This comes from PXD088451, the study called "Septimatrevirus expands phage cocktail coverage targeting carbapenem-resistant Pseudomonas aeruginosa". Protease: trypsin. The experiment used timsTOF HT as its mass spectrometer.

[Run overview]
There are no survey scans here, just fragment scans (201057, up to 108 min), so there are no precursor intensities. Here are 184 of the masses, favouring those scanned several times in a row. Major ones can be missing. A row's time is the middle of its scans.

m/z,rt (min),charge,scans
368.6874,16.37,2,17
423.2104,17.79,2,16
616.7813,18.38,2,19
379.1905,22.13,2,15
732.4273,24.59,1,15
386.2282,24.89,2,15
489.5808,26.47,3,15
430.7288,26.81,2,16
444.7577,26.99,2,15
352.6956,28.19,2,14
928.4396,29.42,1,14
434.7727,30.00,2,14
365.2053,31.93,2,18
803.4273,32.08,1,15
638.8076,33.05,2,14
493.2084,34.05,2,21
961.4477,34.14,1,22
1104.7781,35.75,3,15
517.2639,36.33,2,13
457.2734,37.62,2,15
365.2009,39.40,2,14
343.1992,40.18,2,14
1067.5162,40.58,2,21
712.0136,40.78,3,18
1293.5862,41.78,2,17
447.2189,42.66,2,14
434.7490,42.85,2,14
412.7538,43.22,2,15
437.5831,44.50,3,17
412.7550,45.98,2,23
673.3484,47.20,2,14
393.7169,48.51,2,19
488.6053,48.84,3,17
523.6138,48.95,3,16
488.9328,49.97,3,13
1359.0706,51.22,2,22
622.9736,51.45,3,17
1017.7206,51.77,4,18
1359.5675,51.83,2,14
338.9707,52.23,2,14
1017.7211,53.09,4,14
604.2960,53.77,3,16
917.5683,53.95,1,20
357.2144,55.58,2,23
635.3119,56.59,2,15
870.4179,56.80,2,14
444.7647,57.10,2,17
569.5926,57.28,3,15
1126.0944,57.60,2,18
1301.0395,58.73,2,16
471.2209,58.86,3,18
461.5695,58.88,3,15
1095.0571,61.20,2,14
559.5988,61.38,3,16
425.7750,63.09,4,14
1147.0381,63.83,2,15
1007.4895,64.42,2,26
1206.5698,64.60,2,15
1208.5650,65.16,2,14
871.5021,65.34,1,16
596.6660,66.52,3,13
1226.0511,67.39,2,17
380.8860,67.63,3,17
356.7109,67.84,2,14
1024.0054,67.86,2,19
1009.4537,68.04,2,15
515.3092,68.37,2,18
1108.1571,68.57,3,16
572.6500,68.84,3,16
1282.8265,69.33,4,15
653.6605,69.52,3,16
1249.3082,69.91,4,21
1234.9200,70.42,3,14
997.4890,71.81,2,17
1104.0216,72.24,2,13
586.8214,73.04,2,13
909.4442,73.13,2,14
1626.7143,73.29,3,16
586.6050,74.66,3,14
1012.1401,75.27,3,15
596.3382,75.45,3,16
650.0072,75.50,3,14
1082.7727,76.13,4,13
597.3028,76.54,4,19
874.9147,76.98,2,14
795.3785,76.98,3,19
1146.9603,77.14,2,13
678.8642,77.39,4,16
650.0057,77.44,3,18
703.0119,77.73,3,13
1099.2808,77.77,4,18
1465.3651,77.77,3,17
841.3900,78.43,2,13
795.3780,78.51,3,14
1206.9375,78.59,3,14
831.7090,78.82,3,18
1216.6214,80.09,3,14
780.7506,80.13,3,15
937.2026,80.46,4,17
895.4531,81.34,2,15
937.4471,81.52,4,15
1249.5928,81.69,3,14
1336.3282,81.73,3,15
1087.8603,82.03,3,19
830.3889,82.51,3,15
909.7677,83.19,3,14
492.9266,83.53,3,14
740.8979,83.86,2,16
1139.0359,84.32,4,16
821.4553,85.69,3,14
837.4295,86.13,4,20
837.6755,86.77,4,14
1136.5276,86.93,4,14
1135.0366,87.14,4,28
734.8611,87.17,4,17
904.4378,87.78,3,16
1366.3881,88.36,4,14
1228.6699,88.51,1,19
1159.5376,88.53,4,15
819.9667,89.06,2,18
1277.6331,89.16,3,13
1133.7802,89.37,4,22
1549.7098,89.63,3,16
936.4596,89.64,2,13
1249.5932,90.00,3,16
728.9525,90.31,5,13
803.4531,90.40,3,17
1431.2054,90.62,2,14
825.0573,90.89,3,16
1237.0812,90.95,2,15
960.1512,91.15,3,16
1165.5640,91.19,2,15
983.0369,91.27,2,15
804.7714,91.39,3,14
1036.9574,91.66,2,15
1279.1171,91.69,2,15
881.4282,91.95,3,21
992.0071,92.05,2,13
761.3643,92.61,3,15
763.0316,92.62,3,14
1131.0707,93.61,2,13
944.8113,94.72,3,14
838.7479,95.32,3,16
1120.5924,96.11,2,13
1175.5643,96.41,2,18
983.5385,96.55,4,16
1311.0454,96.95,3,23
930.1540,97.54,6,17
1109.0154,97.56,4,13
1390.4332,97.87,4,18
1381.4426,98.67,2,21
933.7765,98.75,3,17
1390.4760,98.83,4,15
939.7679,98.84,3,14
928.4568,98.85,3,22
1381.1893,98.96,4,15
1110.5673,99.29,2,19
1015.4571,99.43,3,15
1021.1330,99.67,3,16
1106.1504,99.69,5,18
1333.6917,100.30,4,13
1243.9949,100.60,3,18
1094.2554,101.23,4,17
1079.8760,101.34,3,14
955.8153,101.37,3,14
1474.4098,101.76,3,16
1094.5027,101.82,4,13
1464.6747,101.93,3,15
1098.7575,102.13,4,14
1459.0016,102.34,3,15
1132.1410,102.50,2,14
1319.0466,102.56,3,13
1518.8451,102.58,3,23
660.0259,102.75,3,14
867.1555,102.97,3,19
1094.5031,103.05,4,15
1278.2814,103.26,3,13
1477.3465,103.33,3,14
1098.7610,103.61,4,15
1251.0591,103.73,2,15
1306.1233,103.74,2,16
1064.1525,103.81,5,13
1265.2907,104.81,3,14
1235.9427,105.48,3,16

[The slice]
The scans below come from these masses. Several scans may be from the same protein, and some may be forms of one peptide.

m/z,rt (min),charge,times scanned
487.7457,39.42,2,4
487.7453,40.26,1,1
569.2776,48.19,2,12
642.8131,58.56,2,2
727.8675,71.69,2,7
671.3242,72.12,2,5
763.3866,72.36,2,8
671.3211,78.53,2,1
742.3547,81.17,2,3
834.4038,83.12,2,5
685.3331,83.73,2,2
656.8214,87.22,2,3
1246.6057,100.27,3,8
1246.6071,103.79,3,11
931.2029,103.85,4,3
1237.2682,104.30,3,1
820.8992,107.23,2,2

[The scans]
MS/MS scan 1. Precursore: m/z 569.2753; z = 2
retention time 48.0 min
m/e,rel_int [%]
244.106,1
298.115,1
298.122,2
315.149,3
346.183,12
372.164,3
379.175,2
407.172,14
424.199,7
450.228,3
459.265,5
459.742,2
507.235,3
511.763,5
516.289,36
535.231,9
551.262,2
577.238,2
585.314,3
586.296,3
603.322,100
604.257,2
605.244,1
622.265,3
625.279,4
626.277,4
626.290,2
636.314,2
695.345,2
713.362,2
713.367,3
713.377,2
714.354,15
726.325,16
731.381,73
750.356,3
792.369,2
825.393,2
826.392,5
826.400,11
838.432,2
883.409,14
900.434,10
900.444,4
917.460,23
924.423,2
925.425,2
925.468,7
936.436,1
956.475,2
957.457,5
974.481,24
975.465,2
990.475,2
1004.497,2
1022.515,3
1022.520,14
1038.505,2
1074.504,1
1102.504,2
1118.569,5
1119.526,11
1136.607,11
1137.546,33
Leading candidate: YGWQSGLGNR
Match confidence: 0.99
From: Capsid and scaffold protein (A0A6M4B771, Pseudomonas phage Epa15)
Annotation: 346.183 (y3); 372.164 (internal GWQ); 379.175 (a3); 407.172 (b3); 450.228 (y8-H2O^2); 459.265 (y4); 507.235 (a4); 516.289 (y5); 535.231 (b4); 585.314 (y6-H2O); 586.296 (y6-NH3); 603.322 (y6); 604.257 (b5-H2O); 622.265 (b5); 713.367 (y7-H2O); 714.354 (y7-NH3); 731.381 (y7); 792.369 (b7); 900.434 (y8-NH3); 917.460 (y8); 956.475 (y9-H2O); 957.457 (y9-NH3); 974.481 (y9); 1137.546 (precursor)

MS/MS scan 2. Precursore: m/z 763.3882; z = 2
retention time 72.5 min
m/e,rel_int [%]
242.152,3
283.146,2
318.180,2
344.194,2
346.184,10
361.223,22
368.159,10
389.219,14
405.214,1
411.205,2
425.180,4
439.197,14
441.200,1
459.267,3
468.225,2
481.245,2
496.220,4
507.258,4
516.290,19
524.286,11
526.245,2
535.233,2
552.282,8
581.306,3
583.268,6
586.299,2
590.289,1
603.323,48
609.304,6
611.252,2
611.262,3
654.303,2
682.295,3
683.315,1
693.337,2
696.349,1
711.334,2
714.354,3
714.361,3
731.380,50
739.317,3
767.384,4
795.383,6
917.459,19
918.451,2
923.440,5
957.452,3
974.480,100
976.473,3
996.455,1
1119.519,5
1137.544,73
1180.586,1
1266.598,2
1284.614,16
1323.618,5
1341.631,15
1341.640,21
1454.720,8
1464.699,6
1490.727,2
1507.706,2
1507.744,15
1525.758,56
Relative to scan 1, this peptide measures about 388.23 Da heavier. Shared peaks include scan 1's y3, y4, y5, y6, y7, y8 and y9. Shifted by that mass: that scan's b3 to 795.383 (b7 here), b4 to 923.440 (b8 here), b7 to 1180.586 (b11 here).
Leading candidate: AIGFYGWQSGLGNR
Match confidence: 0.99
From: Capsid and scaffold protein (A0A6M4B771, Pseudomonas phage Epa15)
Annotation: 242.152 (b3); 318.180 (internal IGF); 346.184 (y3); 361.223 (a4); 368.159 (internal GFY); 389.219 (b4); 425.180 (internal GFYG); 459.267 (y4); 481.245 (internal IGFY); 516.290 (y5); 524.286 (a5); 535.233 (internal YGWQ); 552.282 (b5); 581.306 (a6); 586.299 (y6-NH3); 603.323 (y6); 609.304 (b6); 714.354 (y7-NH3); 731.380 (y7); 767.384 (a7); 795.383 (b7); 917.459 (y8); 923.440 (b8); 957.452 (y9-NH3); 974.480 (y9); 1137.544 (y10); 1180.586 (b11); 1266.598 (y11-H2O); 1284.614 (y11); 1323.618 (y12-H2O); 1341.631 (y12); 1454.720 (y13); 1525.758 (precursor)

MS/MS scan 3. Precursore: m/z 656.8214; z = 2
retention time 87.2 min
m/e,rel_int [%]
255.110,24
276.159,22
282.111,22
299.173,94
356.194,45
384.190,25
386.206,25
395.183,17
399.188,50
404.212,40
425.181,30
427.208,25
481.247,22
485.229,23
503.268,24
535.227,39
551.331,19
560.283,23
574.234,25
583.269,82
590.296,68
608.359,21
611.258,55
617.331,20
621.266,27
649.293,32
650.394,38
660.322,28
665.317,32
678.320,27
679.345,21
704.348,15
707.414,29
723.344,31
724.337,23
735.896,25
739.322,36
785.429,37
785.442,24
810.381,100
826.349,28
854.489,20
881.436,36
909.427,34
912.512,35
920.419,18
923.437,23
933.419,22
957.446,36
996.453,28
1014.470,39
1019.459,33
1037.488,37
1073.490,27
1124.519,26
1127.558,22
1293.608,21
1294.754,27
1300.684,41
Leading candidate: NAIGFYGWQSGL
Match confidence: 0.98
From: Capsid and scaffold protein (A0A6M4B771, Pseudomonas phage Epa15)
Annotation: 276.159 (y3); 299.173 (b3); 356.194 (b4); 386.206 (y4-H2O); 404.212 (y4); 425.181 (internal GFYG); 481.247 (internal IGFY); 503.268 (b5); 590.296 (y5); 723.344 (b7); 810.381 (y7); 881.436 (a8); 909.427 (b8); 957.446 (y8); 996.453 (y9-H2O); 1014.470 (y9); 1037.488 (b9); 1124.519 (b10); 1127.558 (y10)

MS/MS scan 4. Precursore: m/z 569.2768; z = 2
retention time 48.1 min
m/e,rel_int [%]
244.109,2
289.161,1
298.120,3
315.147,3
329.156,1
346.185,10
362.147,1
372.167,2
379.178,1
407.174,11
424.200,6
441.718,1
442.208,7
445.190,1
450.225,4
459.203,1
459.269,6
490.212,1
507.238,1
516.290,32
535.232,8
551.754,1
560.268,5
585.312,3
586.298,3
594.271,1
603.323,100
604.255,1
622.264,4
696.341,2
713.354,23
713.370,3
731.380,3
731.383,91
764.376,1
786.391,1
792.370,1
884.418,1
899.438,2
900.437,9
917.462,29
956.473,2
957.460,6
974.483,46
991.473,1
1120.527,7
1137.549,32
The same precursor as scan 1 and at about the same time. Recurring here: that scan's b7, y3, y4, y5, y6, y7, y8 and y9.
Leading candidate: YGWQSGLGNR
Match confidence: 0.99
From: Capsid and scaffold protein (A0A6M4B771, Pseudomonas phage Epa15)
Annotation: 244.109 (internal GW); 289.161 (y2); 315.147 (internal WQ); 329.156 (y3-NH3); 346.185 (y3); 372.167 (internal GWQ); 379.178 (a3); 407.174 (b3); 450.225 (y8-H2O^2); 459.203 (internal GWQS); 459.269 (y4); 507.238 (a4); 516.290 (y5); 535.232 (b4); 560.268 (precursor-H2O^2); 585.312 (y6-H2O); 586.298 (y6-NH3); 594.271 (a5); 603.323 (y6); 604.255 (b5-H2O); 622.264 (b5); 713.370 (y7-H2O); 731.380 (y7); 764.376 (a7); 792.370 (b7); 900.437 (y8-NH3); 917.462 (y8); 956.473 (y9-H2O); 957.460 (y9-NH3); 974.483 (y9); 1137.549 (precursor)

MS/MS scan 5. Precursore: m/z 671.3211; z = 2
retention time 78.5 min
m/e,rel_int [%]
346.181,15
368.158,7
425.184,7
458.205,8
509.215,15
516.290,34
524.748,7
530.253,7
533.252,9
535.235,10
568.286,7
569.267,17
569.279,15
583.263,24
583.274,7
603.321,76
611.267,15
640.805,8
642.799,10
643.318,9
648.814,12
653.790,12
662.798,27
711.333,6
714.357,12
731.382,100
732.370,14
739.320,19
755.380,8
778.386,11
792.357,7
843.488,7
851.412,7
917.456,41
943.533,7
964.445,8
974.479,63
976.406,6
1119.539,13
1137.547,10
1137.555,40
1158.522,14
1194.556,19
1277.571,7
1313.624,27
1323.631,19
Against scan 2, the neutral mass is about 184.13 Da lighter. Recurring here: scan 2's y3, y5, y6, y7, y8, y9 and y10. Shifted by that mass: that scan's b5 to 368.158 (b3 here), b8 to 739.320 (b6 here).
Leading candidate: GFYGWQSGLGNR
Match confidence: 0.99
From: Capsid and scaffold protein (A0A6M4B771, Pseudomonas phage Epa15)
Annotation: 346.181 (y3); 368.158 (b3); 425.184 (b4); 516.290 (y5); 569.279 (y10^2); 583.263 (a5); 603.321 (y6); 611.267 (b5); 642.799 (y11^2); 662.798 (precursor-NH3^2); 714.357 (y7-NH3); 731.382 (y7); 739.320 (b6); 917.456 (y8); 974.479 (y9); 1119.539 (y10-H2O); 1137.547 (y10)

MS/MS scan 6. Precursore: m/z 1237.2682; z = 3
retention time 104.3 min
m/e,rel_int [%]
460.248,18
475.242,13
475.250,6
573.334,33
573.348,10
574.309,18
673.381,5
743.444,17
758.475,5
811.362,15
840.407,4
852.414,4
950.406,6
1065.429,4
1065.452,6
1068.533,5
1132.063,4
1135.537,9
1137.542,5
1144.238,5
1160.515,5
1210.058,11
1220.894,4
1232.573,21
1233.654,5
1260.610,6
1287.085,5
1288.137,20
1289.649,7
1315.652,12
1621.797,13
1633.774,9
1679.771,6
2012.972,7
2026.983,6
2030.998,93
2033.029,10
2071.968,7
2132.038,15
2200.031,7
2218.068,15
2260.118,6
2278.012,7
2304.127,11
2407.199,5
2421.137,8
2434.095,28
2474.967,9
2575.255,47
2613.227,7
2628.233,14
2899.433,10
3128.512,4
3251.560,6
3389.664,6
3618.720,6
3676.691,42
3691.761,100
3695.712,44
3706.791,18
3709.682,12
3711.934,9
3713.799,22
Leading candidate: TYGFLNDPNLPAFQTPPSQGWSTADW(kyn)AGIIGDIR
Match confidence: 0.20
Runners-up: TYGFLNDPNLPAFQTPPSQGW(kyn)STADWAGIIGDIR (confidence 0.15); something else (confidence 0.65)
These differ only in where the modification sits.
From: Capsid and scaffold protein (A0A6M4B771, Pseudomonas phage Epa15), if the peptide is right
Annotation (best match): 460.248 (y4); 573.334 (y5); 743.444 (y7); 811.362 (b7); 1135.537 (b10); 1232.573 (b11); 1288.137 (y24^2); 1621.797 (y15); 2012.972 (y19-H2O); 2030.998 (y19); 2071.968 (b19-NH3); 2132.038 (y20); 2260.118 (y21); 2407.199 (y22); 2575.255 (y24); 2899.433 (y27); 3128.512 (y29)

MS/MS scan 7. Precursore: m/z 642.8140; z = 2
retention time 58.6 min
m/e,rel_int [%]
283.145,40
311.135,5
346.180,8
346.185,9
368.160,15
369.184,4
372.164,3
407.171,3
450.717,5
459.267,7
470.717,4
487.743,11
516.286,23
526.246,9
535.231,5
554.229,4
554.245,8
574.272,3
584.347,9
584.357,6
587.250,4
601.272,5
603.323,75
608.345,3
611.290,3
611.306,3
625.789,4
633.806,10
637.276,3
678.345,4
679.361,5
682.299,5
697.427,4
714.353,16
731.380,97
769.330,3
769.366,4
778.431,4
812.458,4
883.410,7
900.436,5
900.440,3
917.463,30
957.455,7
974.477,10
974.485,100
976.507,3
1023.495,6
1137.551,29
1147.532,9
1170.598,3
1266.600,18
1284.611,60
Relative to scan 5, this peptide measures about 57.01 Da lighter. Recurring here: scan 5's y3, y5, y6, y7, y8, y9 and y10. Moved by the same mass: scan 5's b3 to 311.135 (b2 here), b4 to 368.160 (b3 here), b5 to 554.245 (b4 here), b6 to 682.299 (b5 here).
Leading candidate: FYGWQSGLGNR
Match confidence: 0.99
From: Capsid and scaffold protein (A0A6M4B771, Pseudomonas phage Epa15)
Annotation: 283.145 (a2); 311.135 (b2); 346.185 (y3); 368.160 (b3); 372.164 (internal GWQ); 407.171 (internal YGW); 450.717 (y8-NH3^2); 459.267 (y4); 487.743 (y9^2); 516.286 (y5); 526.246 (a4); 535.231 (internal YGWQ); 554.245 (b4); 603.323 (y6); 633.806 (precursor-H2O^2); 682.299 (b5); 714.353 (y7-NH3); 731.380 (y7); 769.330 (b6); 900.436 (y8-NH3); 917.463 (y8); 957.455 (y9-NH3); 974.477 (y9); 1137.551 (y10); 1284.611 (precursor)

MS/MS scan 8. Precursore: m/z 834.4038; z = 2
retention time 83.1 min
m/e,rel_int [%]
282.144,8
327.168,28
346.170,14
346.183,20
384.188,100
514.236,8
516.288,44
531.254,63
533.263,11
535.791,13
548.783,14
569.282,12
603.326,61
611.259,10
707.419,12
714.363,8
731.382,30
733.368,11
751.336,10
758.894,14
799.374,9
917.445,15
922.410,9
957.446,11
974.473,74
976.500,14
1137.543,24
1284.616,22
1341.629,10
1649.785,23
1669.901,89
Against scan 2, the neutral mass is about 142.03 Da heavier. The peaks in common include that scan's y5, y6, y7, y8, y9, y10, y11 and y12. Shifted by that mass: that scan's b3 to 384.188 (b4 here), b4 to 531.254 (b5 here), b6 to 751.336 (b7 here).
Leading candidate: (fo)-NAIGFYGWQSGLGNR
Match confidence: 0.90
From: Capsid and scaffold protein (A0A6M4B771, Pseudomonas phage Epa15)
Annotation: 327.168 (b3); 346.183 (y3); 384.188 (b4); 514.236 (b5-NH3); 516.288 (y5); 531.254 (b5); 569.282 (y10^2); 603.326 (y6); 714.363 (y7-NH3); 731.382 (y7); 751.336 (b7); 917.445 (y8); 957.446 (y9-NH3); 974.473 (y9); 1137.543 (y10); 1284.616 (y11); 1341.629 (y12)

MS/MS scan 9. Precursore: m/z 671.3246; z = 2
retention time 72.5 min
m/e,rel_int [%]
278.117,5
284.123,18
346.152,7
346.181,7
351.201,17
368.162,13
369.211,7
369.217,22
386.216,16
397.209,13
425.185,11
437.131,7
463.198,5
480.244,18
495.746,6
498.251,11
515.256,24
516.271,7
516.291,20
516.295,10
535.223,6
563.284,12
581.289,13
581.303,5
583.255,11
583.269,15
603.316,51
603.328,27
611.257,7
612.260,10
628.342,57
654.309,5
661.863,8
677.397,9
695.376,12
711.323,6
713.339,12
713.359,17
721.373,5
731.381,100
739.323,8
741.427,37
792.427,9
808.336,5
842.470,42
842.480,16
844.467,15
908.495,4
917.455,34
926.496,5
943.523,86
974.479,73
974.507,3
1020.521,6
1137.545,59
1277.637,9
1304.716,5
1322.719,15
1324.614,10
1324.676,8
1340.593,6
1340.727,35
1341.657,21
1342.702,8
Same precursor as scan 5, but 6 min earlier. Shared peaks include that scan's b6, y3, y5, y6, y7, y8, y9 and y10.
Leading candidate: GFYGWQSGLGNR
Match confidence: 0.99
From: Capsid and scaffold protein (A0A6M4B771, Pseudomonas phage Epa15)
Annotation: 346.181 (y3); 368.162 (b3); 425.185 (b4); 516.291 (y5); 583.269 (a5); 603.316 (y6); 611.257 (b5); 711.323 (a6); 713.359 (y7-H2O); 731.381 (y7); 739.323 (b6); 808.336 (b7-H2O); 917.455 (y8); 974.479 (y9); 1137.545 (y10)

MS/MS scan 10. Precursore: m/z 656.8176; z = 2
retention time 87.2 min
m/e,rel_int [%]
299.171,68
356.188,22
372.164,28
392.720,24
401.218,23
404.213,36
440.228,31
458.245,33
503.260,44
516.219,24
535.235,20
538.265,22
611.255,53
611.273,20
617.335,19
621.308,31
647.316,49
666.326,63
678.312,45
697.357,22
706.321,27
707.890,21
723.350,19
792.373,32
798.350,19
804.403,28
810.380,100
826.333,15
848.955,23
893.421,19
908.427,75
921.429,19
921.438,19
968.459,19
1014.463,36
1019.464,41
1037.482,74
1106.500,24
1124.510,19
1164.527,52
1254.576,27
Same precursor as scan 3 and at about the same time. The peaks in common include scan 3's b4, b5, b7, b9, b10, y4, y7 and y9.
Leading candidate: NAIGFYGWQSGL
Match confidence: 0.99
From: Capsid and scaffold protein (A0A6M4B771, Pseudomonas phage Epa15)
Annotation: 299.171 (b3); 356.188 (b4); 372.164 (internal GWQ); 404.213 (y4); 503.260 (b5); 647.316 (y6); 666.326 (b6); 706.321 (b7-NH3); 723.350 (b7); 792.373 (y7-H2O); 810.380 (y7); 1014.463 (y9); 1019.464 (b9-H2O); 1037.482 (b9); 1106.500 (b10-H2O); 1124.510 (b10); 1164.527 (b11-NH3)

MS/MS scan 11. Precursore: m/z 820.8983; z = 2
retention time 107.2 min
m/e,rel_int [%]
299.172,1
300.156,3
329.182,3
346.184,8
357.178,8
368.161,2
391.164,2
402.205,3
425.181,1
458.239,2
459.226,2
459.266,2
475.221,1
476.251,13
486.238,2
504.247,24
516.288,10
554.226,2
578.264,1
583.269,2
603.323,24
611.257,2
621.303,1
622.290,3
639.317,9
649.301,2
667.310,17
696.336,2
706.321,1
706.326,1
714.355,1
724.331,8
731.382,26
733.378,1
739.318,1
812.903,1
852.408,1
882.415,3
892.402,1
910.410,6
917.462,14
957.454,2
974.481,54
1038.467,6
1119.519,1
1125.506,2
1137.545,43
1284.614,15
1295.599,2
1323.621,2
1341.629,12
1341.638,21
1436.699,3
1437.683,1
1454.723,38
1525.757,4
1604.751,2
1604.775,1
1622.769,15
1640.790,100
Compared with scan 8, the neutral mass is about 27.01 Da lighter. The peaks in common include that scan's y5, y6, y7, y8, y9, y10, y11 and y12. Moved by the same mass: scan 8's b3 to 300.156, b4 to 357.178, b5 to 504.247, b7 to 724.331.
Leading candidate: N(deam)AIGFYGWQSGLGNR
Match confidence: 0.99
From: Capsid and scaffold protein (A0A6M4B771, Pseudomonas phage Epa15)
Annotation: 300.156 (b3); 329.182 (a4); 346.184 (y3); 357.178 (b4); 368.161 (internal GFY); 425.181 (internal GFYG); 459.266 (y4); 476.251 (a5); 486.238 (b5-H2O); 504.247 (b5); 516.288 (y5); 603.323 (y6); 639.317 (a6); 649.301 (b6-H2O); 667.310 (b6); 696.336 (a7); 706.321 (b7-H2O); 714.355 (y7-NH3); 724.331 (b7); 731.382 (y7); 882.415 (a8); 892.402 (b8-H2O); 910.410 (b8); 917.462 (y8); 957.454 (y9-NH3); 974.481 (y9); 1038.467 (b9); 1125.506 (b10); 1137.545 (y10); 1284.614 (y11); 1295.599 (b12); 1323.621 (y12-H2O); 1341.638 (y12); 1436.699 (y13-H2O); 1437.683 (y13-NH3); 1454.723 (y13); 1525.757 (y14); 1640.790 (precursor)

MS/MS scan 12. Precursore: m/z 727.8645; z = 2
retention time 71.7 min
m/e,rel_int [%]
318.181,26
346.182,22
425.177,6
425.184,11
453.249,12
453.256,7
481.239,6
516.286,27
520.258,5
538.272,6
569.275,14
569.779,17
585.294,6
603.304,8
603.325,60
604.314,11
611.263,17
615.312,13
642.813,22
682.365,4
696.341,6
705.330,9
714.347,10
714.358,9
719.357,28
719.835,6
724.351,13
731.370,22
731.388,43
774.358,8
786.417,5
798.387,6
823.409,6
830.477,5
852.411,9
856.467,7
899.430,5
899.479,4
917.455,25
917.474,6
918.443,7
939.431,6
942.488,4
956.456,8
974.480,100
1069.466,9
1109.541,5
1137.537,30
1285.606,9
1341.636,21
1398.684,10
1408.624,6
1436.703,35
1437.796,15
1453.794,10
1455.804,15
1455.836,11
Compared with scan 2, this peptide measures about 71.05 Da lighter. Shared peaks include that scan's y3, y5, y6, y7, y8, y9, y10 and y12. Shifted by that mass: scan 2's b5 to 481.239 (b4 here), b7 to 724.351 (b6 here), b8 to 852.411 (b7 here), b11 to 1109.541 (b10 here).
Leading candidate: IGFYGWQSGLGNR
Match confidence: 0.99
From: Capsid and scaffold protein (A0A6M4B771, Pseudomonas phage Epa15)
Annotation: 318.181 (b3); 346.182 (y3); 425.184 (internal GFYG); 453.249 (a4); 481.239 (b4); 516.286 (y5); 520.258 (b5-H2O); 538.272 (b5); 569.275 (y10^2); 569.779 (y10^2 iso1); 603.325 (y6); 642.813 (y11^2); 714.358 (y7-NH3); 719.357 (precursor-NH3^2); 724.351 (b6); 731.388 (y7); 852.411 (b7); 917.455 (y8); 939.431 (b8); 956.456 (y9-H2O); 974.480 (y9); 1109.541 (b10); 1137.537 (y10); 1341.636 (y12)

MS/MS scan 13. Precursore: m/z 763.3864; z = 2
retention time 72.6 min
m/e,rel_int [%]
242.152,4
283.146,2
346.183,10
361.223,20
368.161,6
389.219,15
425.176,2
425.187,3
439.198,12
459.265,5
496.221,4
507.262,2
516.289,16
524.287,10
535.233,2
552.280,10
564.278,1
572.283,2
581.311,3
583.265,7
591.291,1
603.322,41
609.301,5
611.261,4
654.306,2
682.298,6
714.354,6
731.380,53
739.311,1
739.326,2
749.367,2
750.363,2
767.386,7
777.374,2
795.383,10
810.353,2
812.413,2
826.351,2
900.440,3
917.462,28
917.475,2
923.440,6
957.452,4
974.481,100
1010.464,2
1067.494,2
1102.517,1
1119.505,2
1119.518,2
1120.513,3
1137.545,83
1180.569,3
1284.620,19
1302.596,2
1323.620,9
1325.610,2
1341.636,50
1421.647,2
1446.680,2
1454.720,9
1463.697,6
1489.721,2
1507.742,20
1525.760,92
The same precursor as scan 2 and at about the same time. The peaks in common include scan 2's y6, y7, y8, y9, y10, y11, y12 and y13.
Leading candidate: AIGFYGWQSGLGNR
Match confidence: 0.99
From: Capsid and scaffold protein (A0A6M4B771, Pseudomonas phage Epa15)
Annotation: 242.152 (b3); 346.183 (y3); 361.223 (a4); 368.161 (internal GFY); 389.219 (b4); 459.265 (y4); 516.289 (y5); 524.287 (a5); 535.233 (internal YGWQ); 552.280 (b5); 581.311 (a6); 591.291 (b6-H2O); 603.322 (y6); 609.301 (b6); 714.354 (y7-NH3); 731.380 (y7); 767.386 (a7); 777.374 (b7-H2O); 795.383 (b7); 900.440 (y8-NH3); 917.462 (y8); 923.440 (b8); 957.452 (y9-NH3); 974.481 (y9); 1010.464 (b9); 1067.494 (b10); 1120.513 (y10-NH3); 1137.545 (y10); 1180.569 (b11); 1284.620 (y11); 1323.620 (y12-H2O); 1341.636 (y12); 1454.720 (y13); 1525.760 (precursor)

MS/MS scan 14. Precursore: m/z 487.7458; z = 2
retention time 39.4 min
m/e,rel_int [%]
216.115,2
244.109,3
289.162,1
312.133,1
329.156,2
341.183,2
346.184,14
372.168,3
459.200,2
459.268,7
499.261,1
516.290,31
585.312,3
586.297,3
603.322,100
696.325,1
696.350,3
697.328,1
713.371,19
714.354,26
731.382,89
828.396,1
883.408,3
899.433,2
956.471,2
Against scan 1, the neutral mass is about 163.06 Da lighter. Shared peaks include scan 1's y3, y4, y5, y6 and y7. Moved by the same mass: that scan's b3 to 244.109 (b2 here), b4 to 372.168 (b3 here), b5 to 459.200 (b4 here).
Leading candidate: GWQSGLGNR
Match confidence: 0.99
From: Capsid and scaffold protein (A0A6M4B771, Pseudomonas phage Epa15)
Annotation: 216.115 (a2); 244.109 (b2); 289.162 (y2); 329.156 (y3-NH3); 346.184 (y3); 372.168 (b3); 459.200 (b4); 459.268 (y4); 499.261 (y5-NH3); 516.290 (y5); 585.312 (y6-H2O); 586.297 (y6-NH3); 603.322 (y6); 713.371 (y7-H2O); 714.354 (y7-NH3); 731.382 (y7)

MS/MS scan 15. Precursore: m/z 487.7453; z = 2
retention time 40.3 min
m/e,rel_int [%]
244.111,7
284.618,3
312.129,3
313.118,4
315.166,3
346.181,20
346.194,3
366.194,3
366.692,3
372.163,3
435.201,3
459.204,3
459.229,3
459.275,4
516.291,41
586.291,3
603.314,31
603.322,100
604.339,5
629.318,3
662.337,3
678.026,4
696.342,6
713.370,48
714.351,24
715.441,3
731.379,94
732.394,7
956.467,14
Same precursor as scan 14. Recurring here: scan 14's b2, b3, b4, y3, y4, y5, y6 and y7.
Leading candidate: GWQSGLGNR
Match confidence: 0.99
From: Capsid and scaffold protein (A0A6M4B771, Pseudomonas phage Epa15)
Annotation: 244.111 (b2); 315.166 (internal SGLG); 346.181 (y3); 366.194 (y7^2); 372.163 (b3); 459.204 (b4); 459.229 (y8^2); 459.275 (y4); 516.291 (y5); 586.291 (y6-NH3); 603.322 (y6); 713.370 (y7-H2O); 714.351 (y7-NH3); 731.379 (y7)

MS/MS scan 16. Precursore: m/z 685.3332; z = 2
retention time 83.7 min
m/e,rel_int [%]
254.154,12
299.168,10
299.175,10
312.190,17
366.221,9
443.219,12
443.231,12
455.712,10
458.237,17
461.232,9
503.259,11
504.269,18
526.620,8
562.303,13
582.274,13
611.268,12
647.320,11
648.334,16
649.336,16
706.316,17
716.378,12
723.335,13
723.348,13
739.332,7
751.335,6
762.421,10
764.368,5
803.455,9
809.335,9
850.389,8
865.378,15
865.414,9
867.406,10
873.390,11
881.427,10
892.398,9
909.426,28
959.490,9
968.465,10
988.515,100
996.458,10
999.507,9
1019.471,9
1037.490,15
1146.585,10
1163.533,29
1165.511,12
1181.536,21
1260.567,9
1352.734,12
Compared with scan 3, this peptide measures about 57.02 Da heavier. Recurring here: that scan's b3, b5, b7, b8 and b9. Shifted by that mass: that scan's b10 to 1181.536 (b11 here), y4 to 461.232 (y5 here), y5 to 647.320 (y6 here), y7 to 867.406 (y8 here).
Leading candidate: NAIGFYGWQSGLG
Match confidence: 0.99
From: Capsid and scaffold protein (A0A6M4B771, Pseudomonas phage Epa15)
Annotation: 299.168 (b3); 443.231 (y5-H2O); 461.232 (y5); 503.259 (b5); 647.320 (y6); 706.316 (b7-NH3); 723.348 (b7); 850.389 (y8-NH3); 867.406 (y8); 881.427 (a8); 892.398 (b8-NH3); 909.426 (b8); 996.458 (y9-H2O); 1019.471 (b9-H2O); 1037.490 (b9); 1163.533 (b11-H2O); 1181.536 (b11)

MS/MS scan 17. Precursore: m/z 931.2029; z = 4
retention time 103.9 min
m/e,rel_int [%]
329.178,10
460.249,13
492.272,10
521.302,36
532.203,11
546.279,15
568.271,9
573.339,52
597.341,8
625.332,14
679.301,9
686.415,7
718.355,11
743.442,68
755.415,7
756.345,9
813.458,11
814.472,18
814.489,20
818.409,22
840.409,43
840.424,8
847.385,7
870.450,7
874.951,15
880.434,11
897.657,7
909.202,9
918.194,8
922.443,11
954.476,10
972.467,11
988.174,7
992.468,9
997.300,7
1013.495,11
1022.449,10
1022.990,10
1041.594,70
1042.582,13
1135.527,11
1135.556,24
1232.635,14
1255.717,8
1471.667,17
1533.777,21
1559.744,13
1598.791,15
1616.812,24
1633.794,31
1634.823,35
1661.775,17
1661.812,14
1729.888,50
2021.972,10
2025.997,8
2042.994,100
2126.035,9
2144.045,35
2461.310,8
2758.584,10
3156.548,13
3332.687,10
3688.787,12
Leading candidate: TYGFLNDPNLPAFQTPPSQGW(ox)STADWAGIIGDIR
Match confidence: 0.20
Runners-up: TYGFLNDPNLPAFQTPPSQGWSTADW(ox)AGIIGDIR (confidence 0.20); something else (confidence 0.60)
These differ only in where the modification sits.
From: Capsid and scaffold protein (A0A6M4B771, Pseudomonas phage Epa15), if the peptide is right
Annotation (best match): 460.249 (y4); 492.272 (y9-NH3^2); 573.339 (y5); 679.301 (b6-NH3); 686.415 (y6); 743.442 (y7); 814.472 (y8); 1013.495 (y19-NH3^2); 1022.449 (b9); 1135.556 (b10); 1559.744 (y14-NH3); 1633.794 (y15); 1661.812 (b15-H2O); 2025.997 (y19-NH3); 2042.994 (y19); 2126.035 (y20-H2O); 2144.045 (y20)

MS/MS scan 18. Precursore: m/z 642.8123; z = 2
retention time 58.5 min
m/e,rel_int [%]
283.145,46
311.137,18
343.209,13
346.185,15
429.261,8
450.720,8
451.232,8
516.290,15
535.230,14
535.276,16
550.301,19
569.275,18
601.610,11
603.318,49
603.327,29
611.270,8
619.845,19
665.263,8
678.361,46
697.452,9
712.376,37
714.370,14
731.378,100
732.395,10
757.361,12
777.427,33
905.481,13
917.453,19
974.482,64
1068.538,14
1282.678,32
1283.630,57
Same precursor as scan 7 and at about the same time. Shared peaks include scan 7's b2, y3, y5, y6, y7, y8 and y9.
Leading candidate: FYGWQSGLGNR
Match confidence: 0.99
From: Capsid and scaffold protein (A0A6M4B771, Pseudomonas phage Epa15)
Annotation: 283.145 (a2); 311.137 (b2); 346.185 (y3); 450.720 (y8-NH3^2); 516.290 (y5); 535.230 (internal YGWQ); 569.275 (y10^2); 603.318 (y6); 665.263 (b5-NH3); 731.378 (y7); 917.453 (y8); 974.482 (y9)

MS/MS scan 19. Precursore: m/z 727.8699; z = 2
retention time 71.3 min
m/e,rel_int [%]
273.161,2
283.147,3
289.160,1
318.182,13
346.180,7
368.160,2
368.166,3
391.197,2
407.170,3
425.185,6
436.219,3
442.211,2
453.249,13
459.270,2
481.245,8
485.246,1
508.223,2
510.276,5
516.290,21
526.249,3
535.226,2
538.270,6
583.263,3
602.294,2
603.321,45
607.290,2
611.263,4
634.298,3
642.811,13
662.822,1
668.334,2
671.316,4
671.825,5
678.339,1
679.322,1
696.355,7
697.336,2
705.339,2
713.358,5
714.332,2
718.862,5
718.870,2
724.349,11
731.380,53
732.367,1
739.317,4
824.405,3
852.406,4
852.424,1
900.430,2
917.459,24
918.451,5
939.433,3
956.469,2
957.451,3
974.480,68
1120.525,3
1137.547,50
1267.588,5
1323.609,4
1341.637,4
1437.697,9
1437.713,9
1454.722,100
Same precursor as scan 12 and at about the same time. Recurring here: that scan's y5, y6, y7, y8, y9, y10, y11^2 and y12.
Leading candidate: IGFYGWQSGLGNR
Match confidence: 0.99
From: Capsid and scaffold protein (A0A6M4B771, Pseudomonas phage Epa15)
Annotation: 289.160 (y2); 318.182 (b3); 346.180 (y3); 368.160 (internal GFY); 407.170 (internal YGW); 425.185 (internal GFYG); 453.249 (a4); 459.270 (y4); 481.245 (b4); 510.276 (a5); 516.290 (y5); 538.270 (b5); 603.321 (y6); 634.298 (y11-NH3^2); 642.811 (y11^2); 671.316 (y12^2); 696.355 (a6); 718.862 (precursor-H2O^2); 724.349 (b6); 731.380 (y7); 824.405 (a7); 852.406 (b7); 900.430 (y8-NH3); 917.459 (y8); 939.433 (b8); 956.469 (y9-H2O); 957.451 (y9-NH3); 974.480 (y9); 1120.525 (y10-NH3); 1137.547 (y10); 1267.588 (y11-NH3); 1341.637 (y12); 1454.722 (precursor)

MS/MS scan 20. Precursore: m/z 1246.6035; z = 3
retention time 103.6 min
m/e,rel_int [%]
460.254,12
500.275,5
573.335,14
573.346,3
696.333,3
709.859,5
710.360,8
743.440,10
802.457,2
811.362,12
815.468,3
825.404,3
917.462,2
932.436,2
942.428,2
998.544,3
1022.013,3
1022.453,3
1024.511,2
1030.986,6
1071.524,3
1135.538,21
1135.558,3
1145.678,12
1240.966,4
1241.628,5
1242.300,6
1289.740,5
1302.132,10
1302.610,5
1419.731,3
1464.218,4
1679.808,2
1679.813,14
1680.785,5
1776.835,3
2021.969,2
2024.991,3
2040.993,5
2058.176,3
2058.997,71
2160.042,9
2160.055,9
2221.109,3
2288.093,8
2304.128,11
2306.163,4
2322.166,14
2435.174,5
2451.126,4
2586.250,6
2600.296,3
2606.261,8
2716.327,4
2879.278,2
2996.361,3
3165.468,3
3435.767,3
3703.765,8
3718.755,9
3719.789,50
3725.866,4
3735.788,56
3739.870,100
Leading candidate: TYGFLNDPNLPAFQTPPSQGW(diox)STADWAGIIGDIR
Match confidence: 0.25
Runners-up: TYGFLNDPNLPAFQTPPSQGWSTADW(diox)AGIIGDIR (confidence 0.10); something else (confidence 0.65)
These differ only in where the modification sits.
From: Capsid and scaffold protein (A0A6M4B771, Pseudomonas phage Epa15), if the peptide is right
Annotation (best match): 460.254 (y4); 573.335 (y5); 696.333 (b6); 743.440 (y7); 811.362 (b7); 825.404 (y15^2); 1022.453 (b9); 1071.524 (y20-H2O^2); 1135.538 (b10); 1302.132 (y24^2); 1464.218 (y27^2); 1679.808 (b15); 1776.835 (b16); 2040.993 (y19-H2O); 2058.997 (y19); 2160.042 (y20); 2288.093 (y21); 2435.174 (y22); 2451.126 (b22); 2586.250 (y24-NH3); 2716.327 (y25); 3165.468 (b29)

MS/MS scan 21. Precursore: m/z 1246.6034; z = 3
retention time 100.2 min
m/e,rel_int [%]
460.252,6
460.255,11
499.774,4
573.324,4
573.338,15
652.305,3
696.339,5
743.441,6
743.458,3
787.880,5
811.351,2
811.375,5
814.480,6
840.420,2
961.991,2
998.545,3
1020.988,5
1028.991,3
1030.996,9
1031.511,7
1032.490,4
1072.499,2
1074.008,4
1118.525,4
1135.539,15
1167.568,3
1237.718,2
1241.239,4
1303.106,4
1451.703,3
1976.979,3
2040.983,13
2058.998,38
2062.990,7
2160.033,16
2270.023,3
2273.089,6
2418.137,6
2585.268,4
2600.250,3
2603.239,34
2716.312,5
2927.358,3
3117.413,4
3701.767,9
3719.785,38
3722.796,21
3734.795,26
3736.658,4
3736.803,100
Leading candidate: TYGFLNDPNLPAFQTPPSQGW(diox)STADWAGIIGDIR
Match confidence: 0.20
Runners-up: TYGFLNDPNLPAFQTPPSQGWSTADW(diox)AGIIGDIR (confidence 0.20); something else (confidence 0.60)
These differ only in where the modification sits.
From: Capsid and scaffold protein (A0A6M4B771, Pseudomonas phage Epa15), if the peptide is right
Annotation (best match): 460.252 (y4); 573.338 (y5); 696.339 (b6); 743.441 (y7); 787.880 (y14-H2O^2); 811.351 (b7); 814.480 (y8); 1020.988 (y19-H2O^2); 1118.525 (b10-NH3); 1135.539 (b10); 2040.983 (y19-H2O); 2058.998 (y19); 2160.033 (y20); 2418.137 (y22-NH3); 2585.268 (y24-H2O); 2603.239 (y24); 2716.312 (y25)

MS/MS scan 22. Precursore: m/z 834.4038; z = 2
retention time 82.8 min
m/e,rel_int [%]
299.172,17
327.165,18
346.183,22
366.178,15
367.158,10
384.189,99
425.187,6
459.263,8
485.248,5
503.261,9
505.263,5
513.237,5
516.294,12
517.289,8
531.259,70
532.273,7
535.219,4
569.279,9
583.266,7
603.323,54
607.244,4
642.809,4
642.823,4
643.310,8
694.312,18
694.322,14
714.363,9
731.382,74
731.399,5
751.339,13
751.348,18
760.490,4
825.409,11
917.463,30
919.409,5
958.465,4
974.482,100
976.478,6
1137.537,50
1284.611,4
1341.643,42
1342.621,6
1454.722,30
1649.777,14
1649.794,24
The same precursor as scan 8 and at about the same time. The peaks in common include scan 8's y6, y7, y8, y9, y10, y10^2, y11 and y12.
Leading candidate: (fo)-NAIGFYGWQSGLGNR
Match confidence: 0.90
From: Capsid and scaffold protein (A0A6M4B771, Pseudomonas phage Epa15)
Annotation: 299.172 (a3); 327.165 (b3); 346.183 (y3); 366.178 (b4-H2O); 367.158 (b4-NH3); 384.189 (b4); 459.263 (y4); 503.261 (a5); 513.237 (b5-H2O); 516.294 (y5); 531.259 (b5); 569.279 (y10^2); 603.323 (y6); 642.809 (y11^2); 694.322 (b6); 714.363 (y7-NH3); 731.382 (y7); 751.339 (b7); 825.409 (precursor-H2O^2); 917.463 (y8); 919.409 (b8-H2O); 974.482 (y9); 1137.537 (y10); 1284.611 (y11); 1341.643 (y12); 1454.722 (y13)

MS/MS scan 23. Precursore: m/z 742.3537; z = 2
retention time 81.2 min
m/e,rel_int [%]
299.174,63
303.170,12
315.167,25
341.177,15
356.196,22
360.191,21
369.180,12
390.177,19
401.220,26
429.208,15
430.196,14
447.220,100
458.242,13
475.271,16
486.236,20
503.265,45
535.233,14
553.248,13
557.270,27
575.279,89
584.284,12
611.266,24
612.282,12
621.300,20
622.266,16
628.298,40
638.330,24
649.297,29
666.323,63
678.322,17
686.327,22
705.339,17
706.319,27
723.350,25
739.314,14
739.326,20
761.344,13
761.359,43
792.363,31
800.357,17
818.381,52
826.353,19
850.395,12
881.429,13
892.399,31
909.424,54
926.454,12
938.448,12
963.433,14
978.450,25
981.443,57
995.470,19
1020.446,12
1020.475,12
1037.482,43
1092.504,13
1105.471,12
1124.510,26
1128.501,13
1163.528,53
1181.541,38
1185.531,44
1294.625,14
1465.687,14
Against scan 16, the neutral mass is about 114.04 Da heavier. Recurring here: scan 16's b3, b5, b7, b8, b9 and b11. Shifted by that mass: that scan's y5 to 575.279 (y6 here), y6 to 761.359 (y7 here), y8 to 981.443 (y9 here).
Leading candidate: NAIGFYGWQSGLGN
Match confidence: 0.99
From: Capsid and scaffold protein (A0A6M4B771, Pseudomonas phage Epa15)
Annotation: 299.174 (b3); 303.170 (y3); 315.167 (internal SGLG); 356.196 (b4); 360.191 (y4); 429.208 (y5-H2O); 430.196 (y5-NH3); 447.220 (y5); 475.271 (a5); 486.236 (b5-NH3); 503.265 (b5); 535.233 (internal YGWQ); 557.270 (y6-H2O); 575.279 (y6); 638.330 (a6); 649.297 (b6-NH3); 666.323 (b6); 705.339 (b7-H2O); 706.319 (b7-NH3); 723.350 (b7); 761.359 (y7); 800.357 (y8-H2O); 818.381 (y8); 881.429 (a8); 892.399 (b8-NH3); 909.424 (b8); 963.433 (y9-H2O); 981.443 (y9); 1020.446 (b9-NH3); 1037.482 (b9); 1124.510 (b10); 1128.501 (y10); 1163.528 (b11-H2O); 1181.541 (b11); 1185.531 (y11); 1294.625 (b12)

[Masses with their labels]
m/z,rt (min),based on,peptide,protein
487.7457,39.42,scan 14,GWQSGLGNR,Capsid and scaffold protein (A0A6M4B771)
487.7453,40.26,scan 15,GWQSGLGNR,Capsid and scaffold protein (A0A6M4B771)
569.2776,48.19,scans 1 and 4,YGWQSGLGNR,Capsid and scaffold protein (A0A6M4B771)
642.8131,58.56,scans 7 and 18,FYGWQSGLGNR,Capsid and scaffold protein (A0A6M4B771)
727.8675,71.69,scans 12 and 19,IGFYGWQSGLGNR,Capsid and scaffold protein (A0A6M4B771)
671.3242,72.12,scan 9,GFYGWQSGLGNR,Capsid and scaffold protein (A0A6M4B771)
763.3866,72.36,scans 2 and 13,AIGFYGWQSGLGNR,Capsid and scaffold protein (A0A6M4B771)
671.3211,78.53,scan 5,GFYGWQSGLGNR,Capsid and scaffold protein (A0A6M4B771)
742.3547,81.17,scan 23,NAIGFYGWQSGLGN,Capsid and scaffold protein (A0A6M4B771)
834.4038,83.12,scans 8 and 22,(fo)-NAIGFYGWQSGLGNR,Capsid and scaffold protein (A0A6M4B771)
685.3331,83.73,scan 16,NAIGFYGWQSGLG,Capsid and scaffold protein (A0A6M4B771)
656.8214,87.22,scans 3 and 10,NAIGFYGWQSGL,Capsid and scaffold protein (A0A6M4B771)
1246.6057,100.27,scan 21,TYGFLNDPNLPAFQTPPSQGW(diox)STADWAGIIGDIR (only a guess),"Capsid and scaffold protein (A0A6M4B771), if the peptide is right"
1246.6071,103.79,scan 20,TYGFLNDPNLPAFQTPPSQGW(diox)STADWAGIIGDIR (only a guess),"Capsid and scaffold protein (A0A6M4B771), if the peptide is right"
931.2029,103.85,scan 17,TYGFLNDPNLPAFQTPPSQGW(ox)STADWAGIIGDIR (only a guess),"Capsid and scaffold protein (A0A6M4B771), if the peptide is right"
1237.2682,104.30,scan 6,TYGFLNDPNLPAFQTPPSQGWSTADW(kyn)AGIIGDIR (only a guess),"Capsid and scaffold protein (A0A6M4B771), if the peptide is right"
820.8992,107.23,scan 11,N(deam)AIGFYGWQSGLGNR,Capsid and scaffold protein (A0A6M4B771)

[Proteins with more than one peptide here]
- Scans 1, 2, 3, 4, 5, 7, 8, 9, 10, 11, 12, 13, 14, 15, 16, 18, 19, 22 and 23: 10 peptides of Capsid and scaffold protein (A0A6M4B771, Pseudomonas phage Epa15). These scans cover residues 192-206 of its 382 residues. Scans 6, 17, 20 and 21 may belong here too.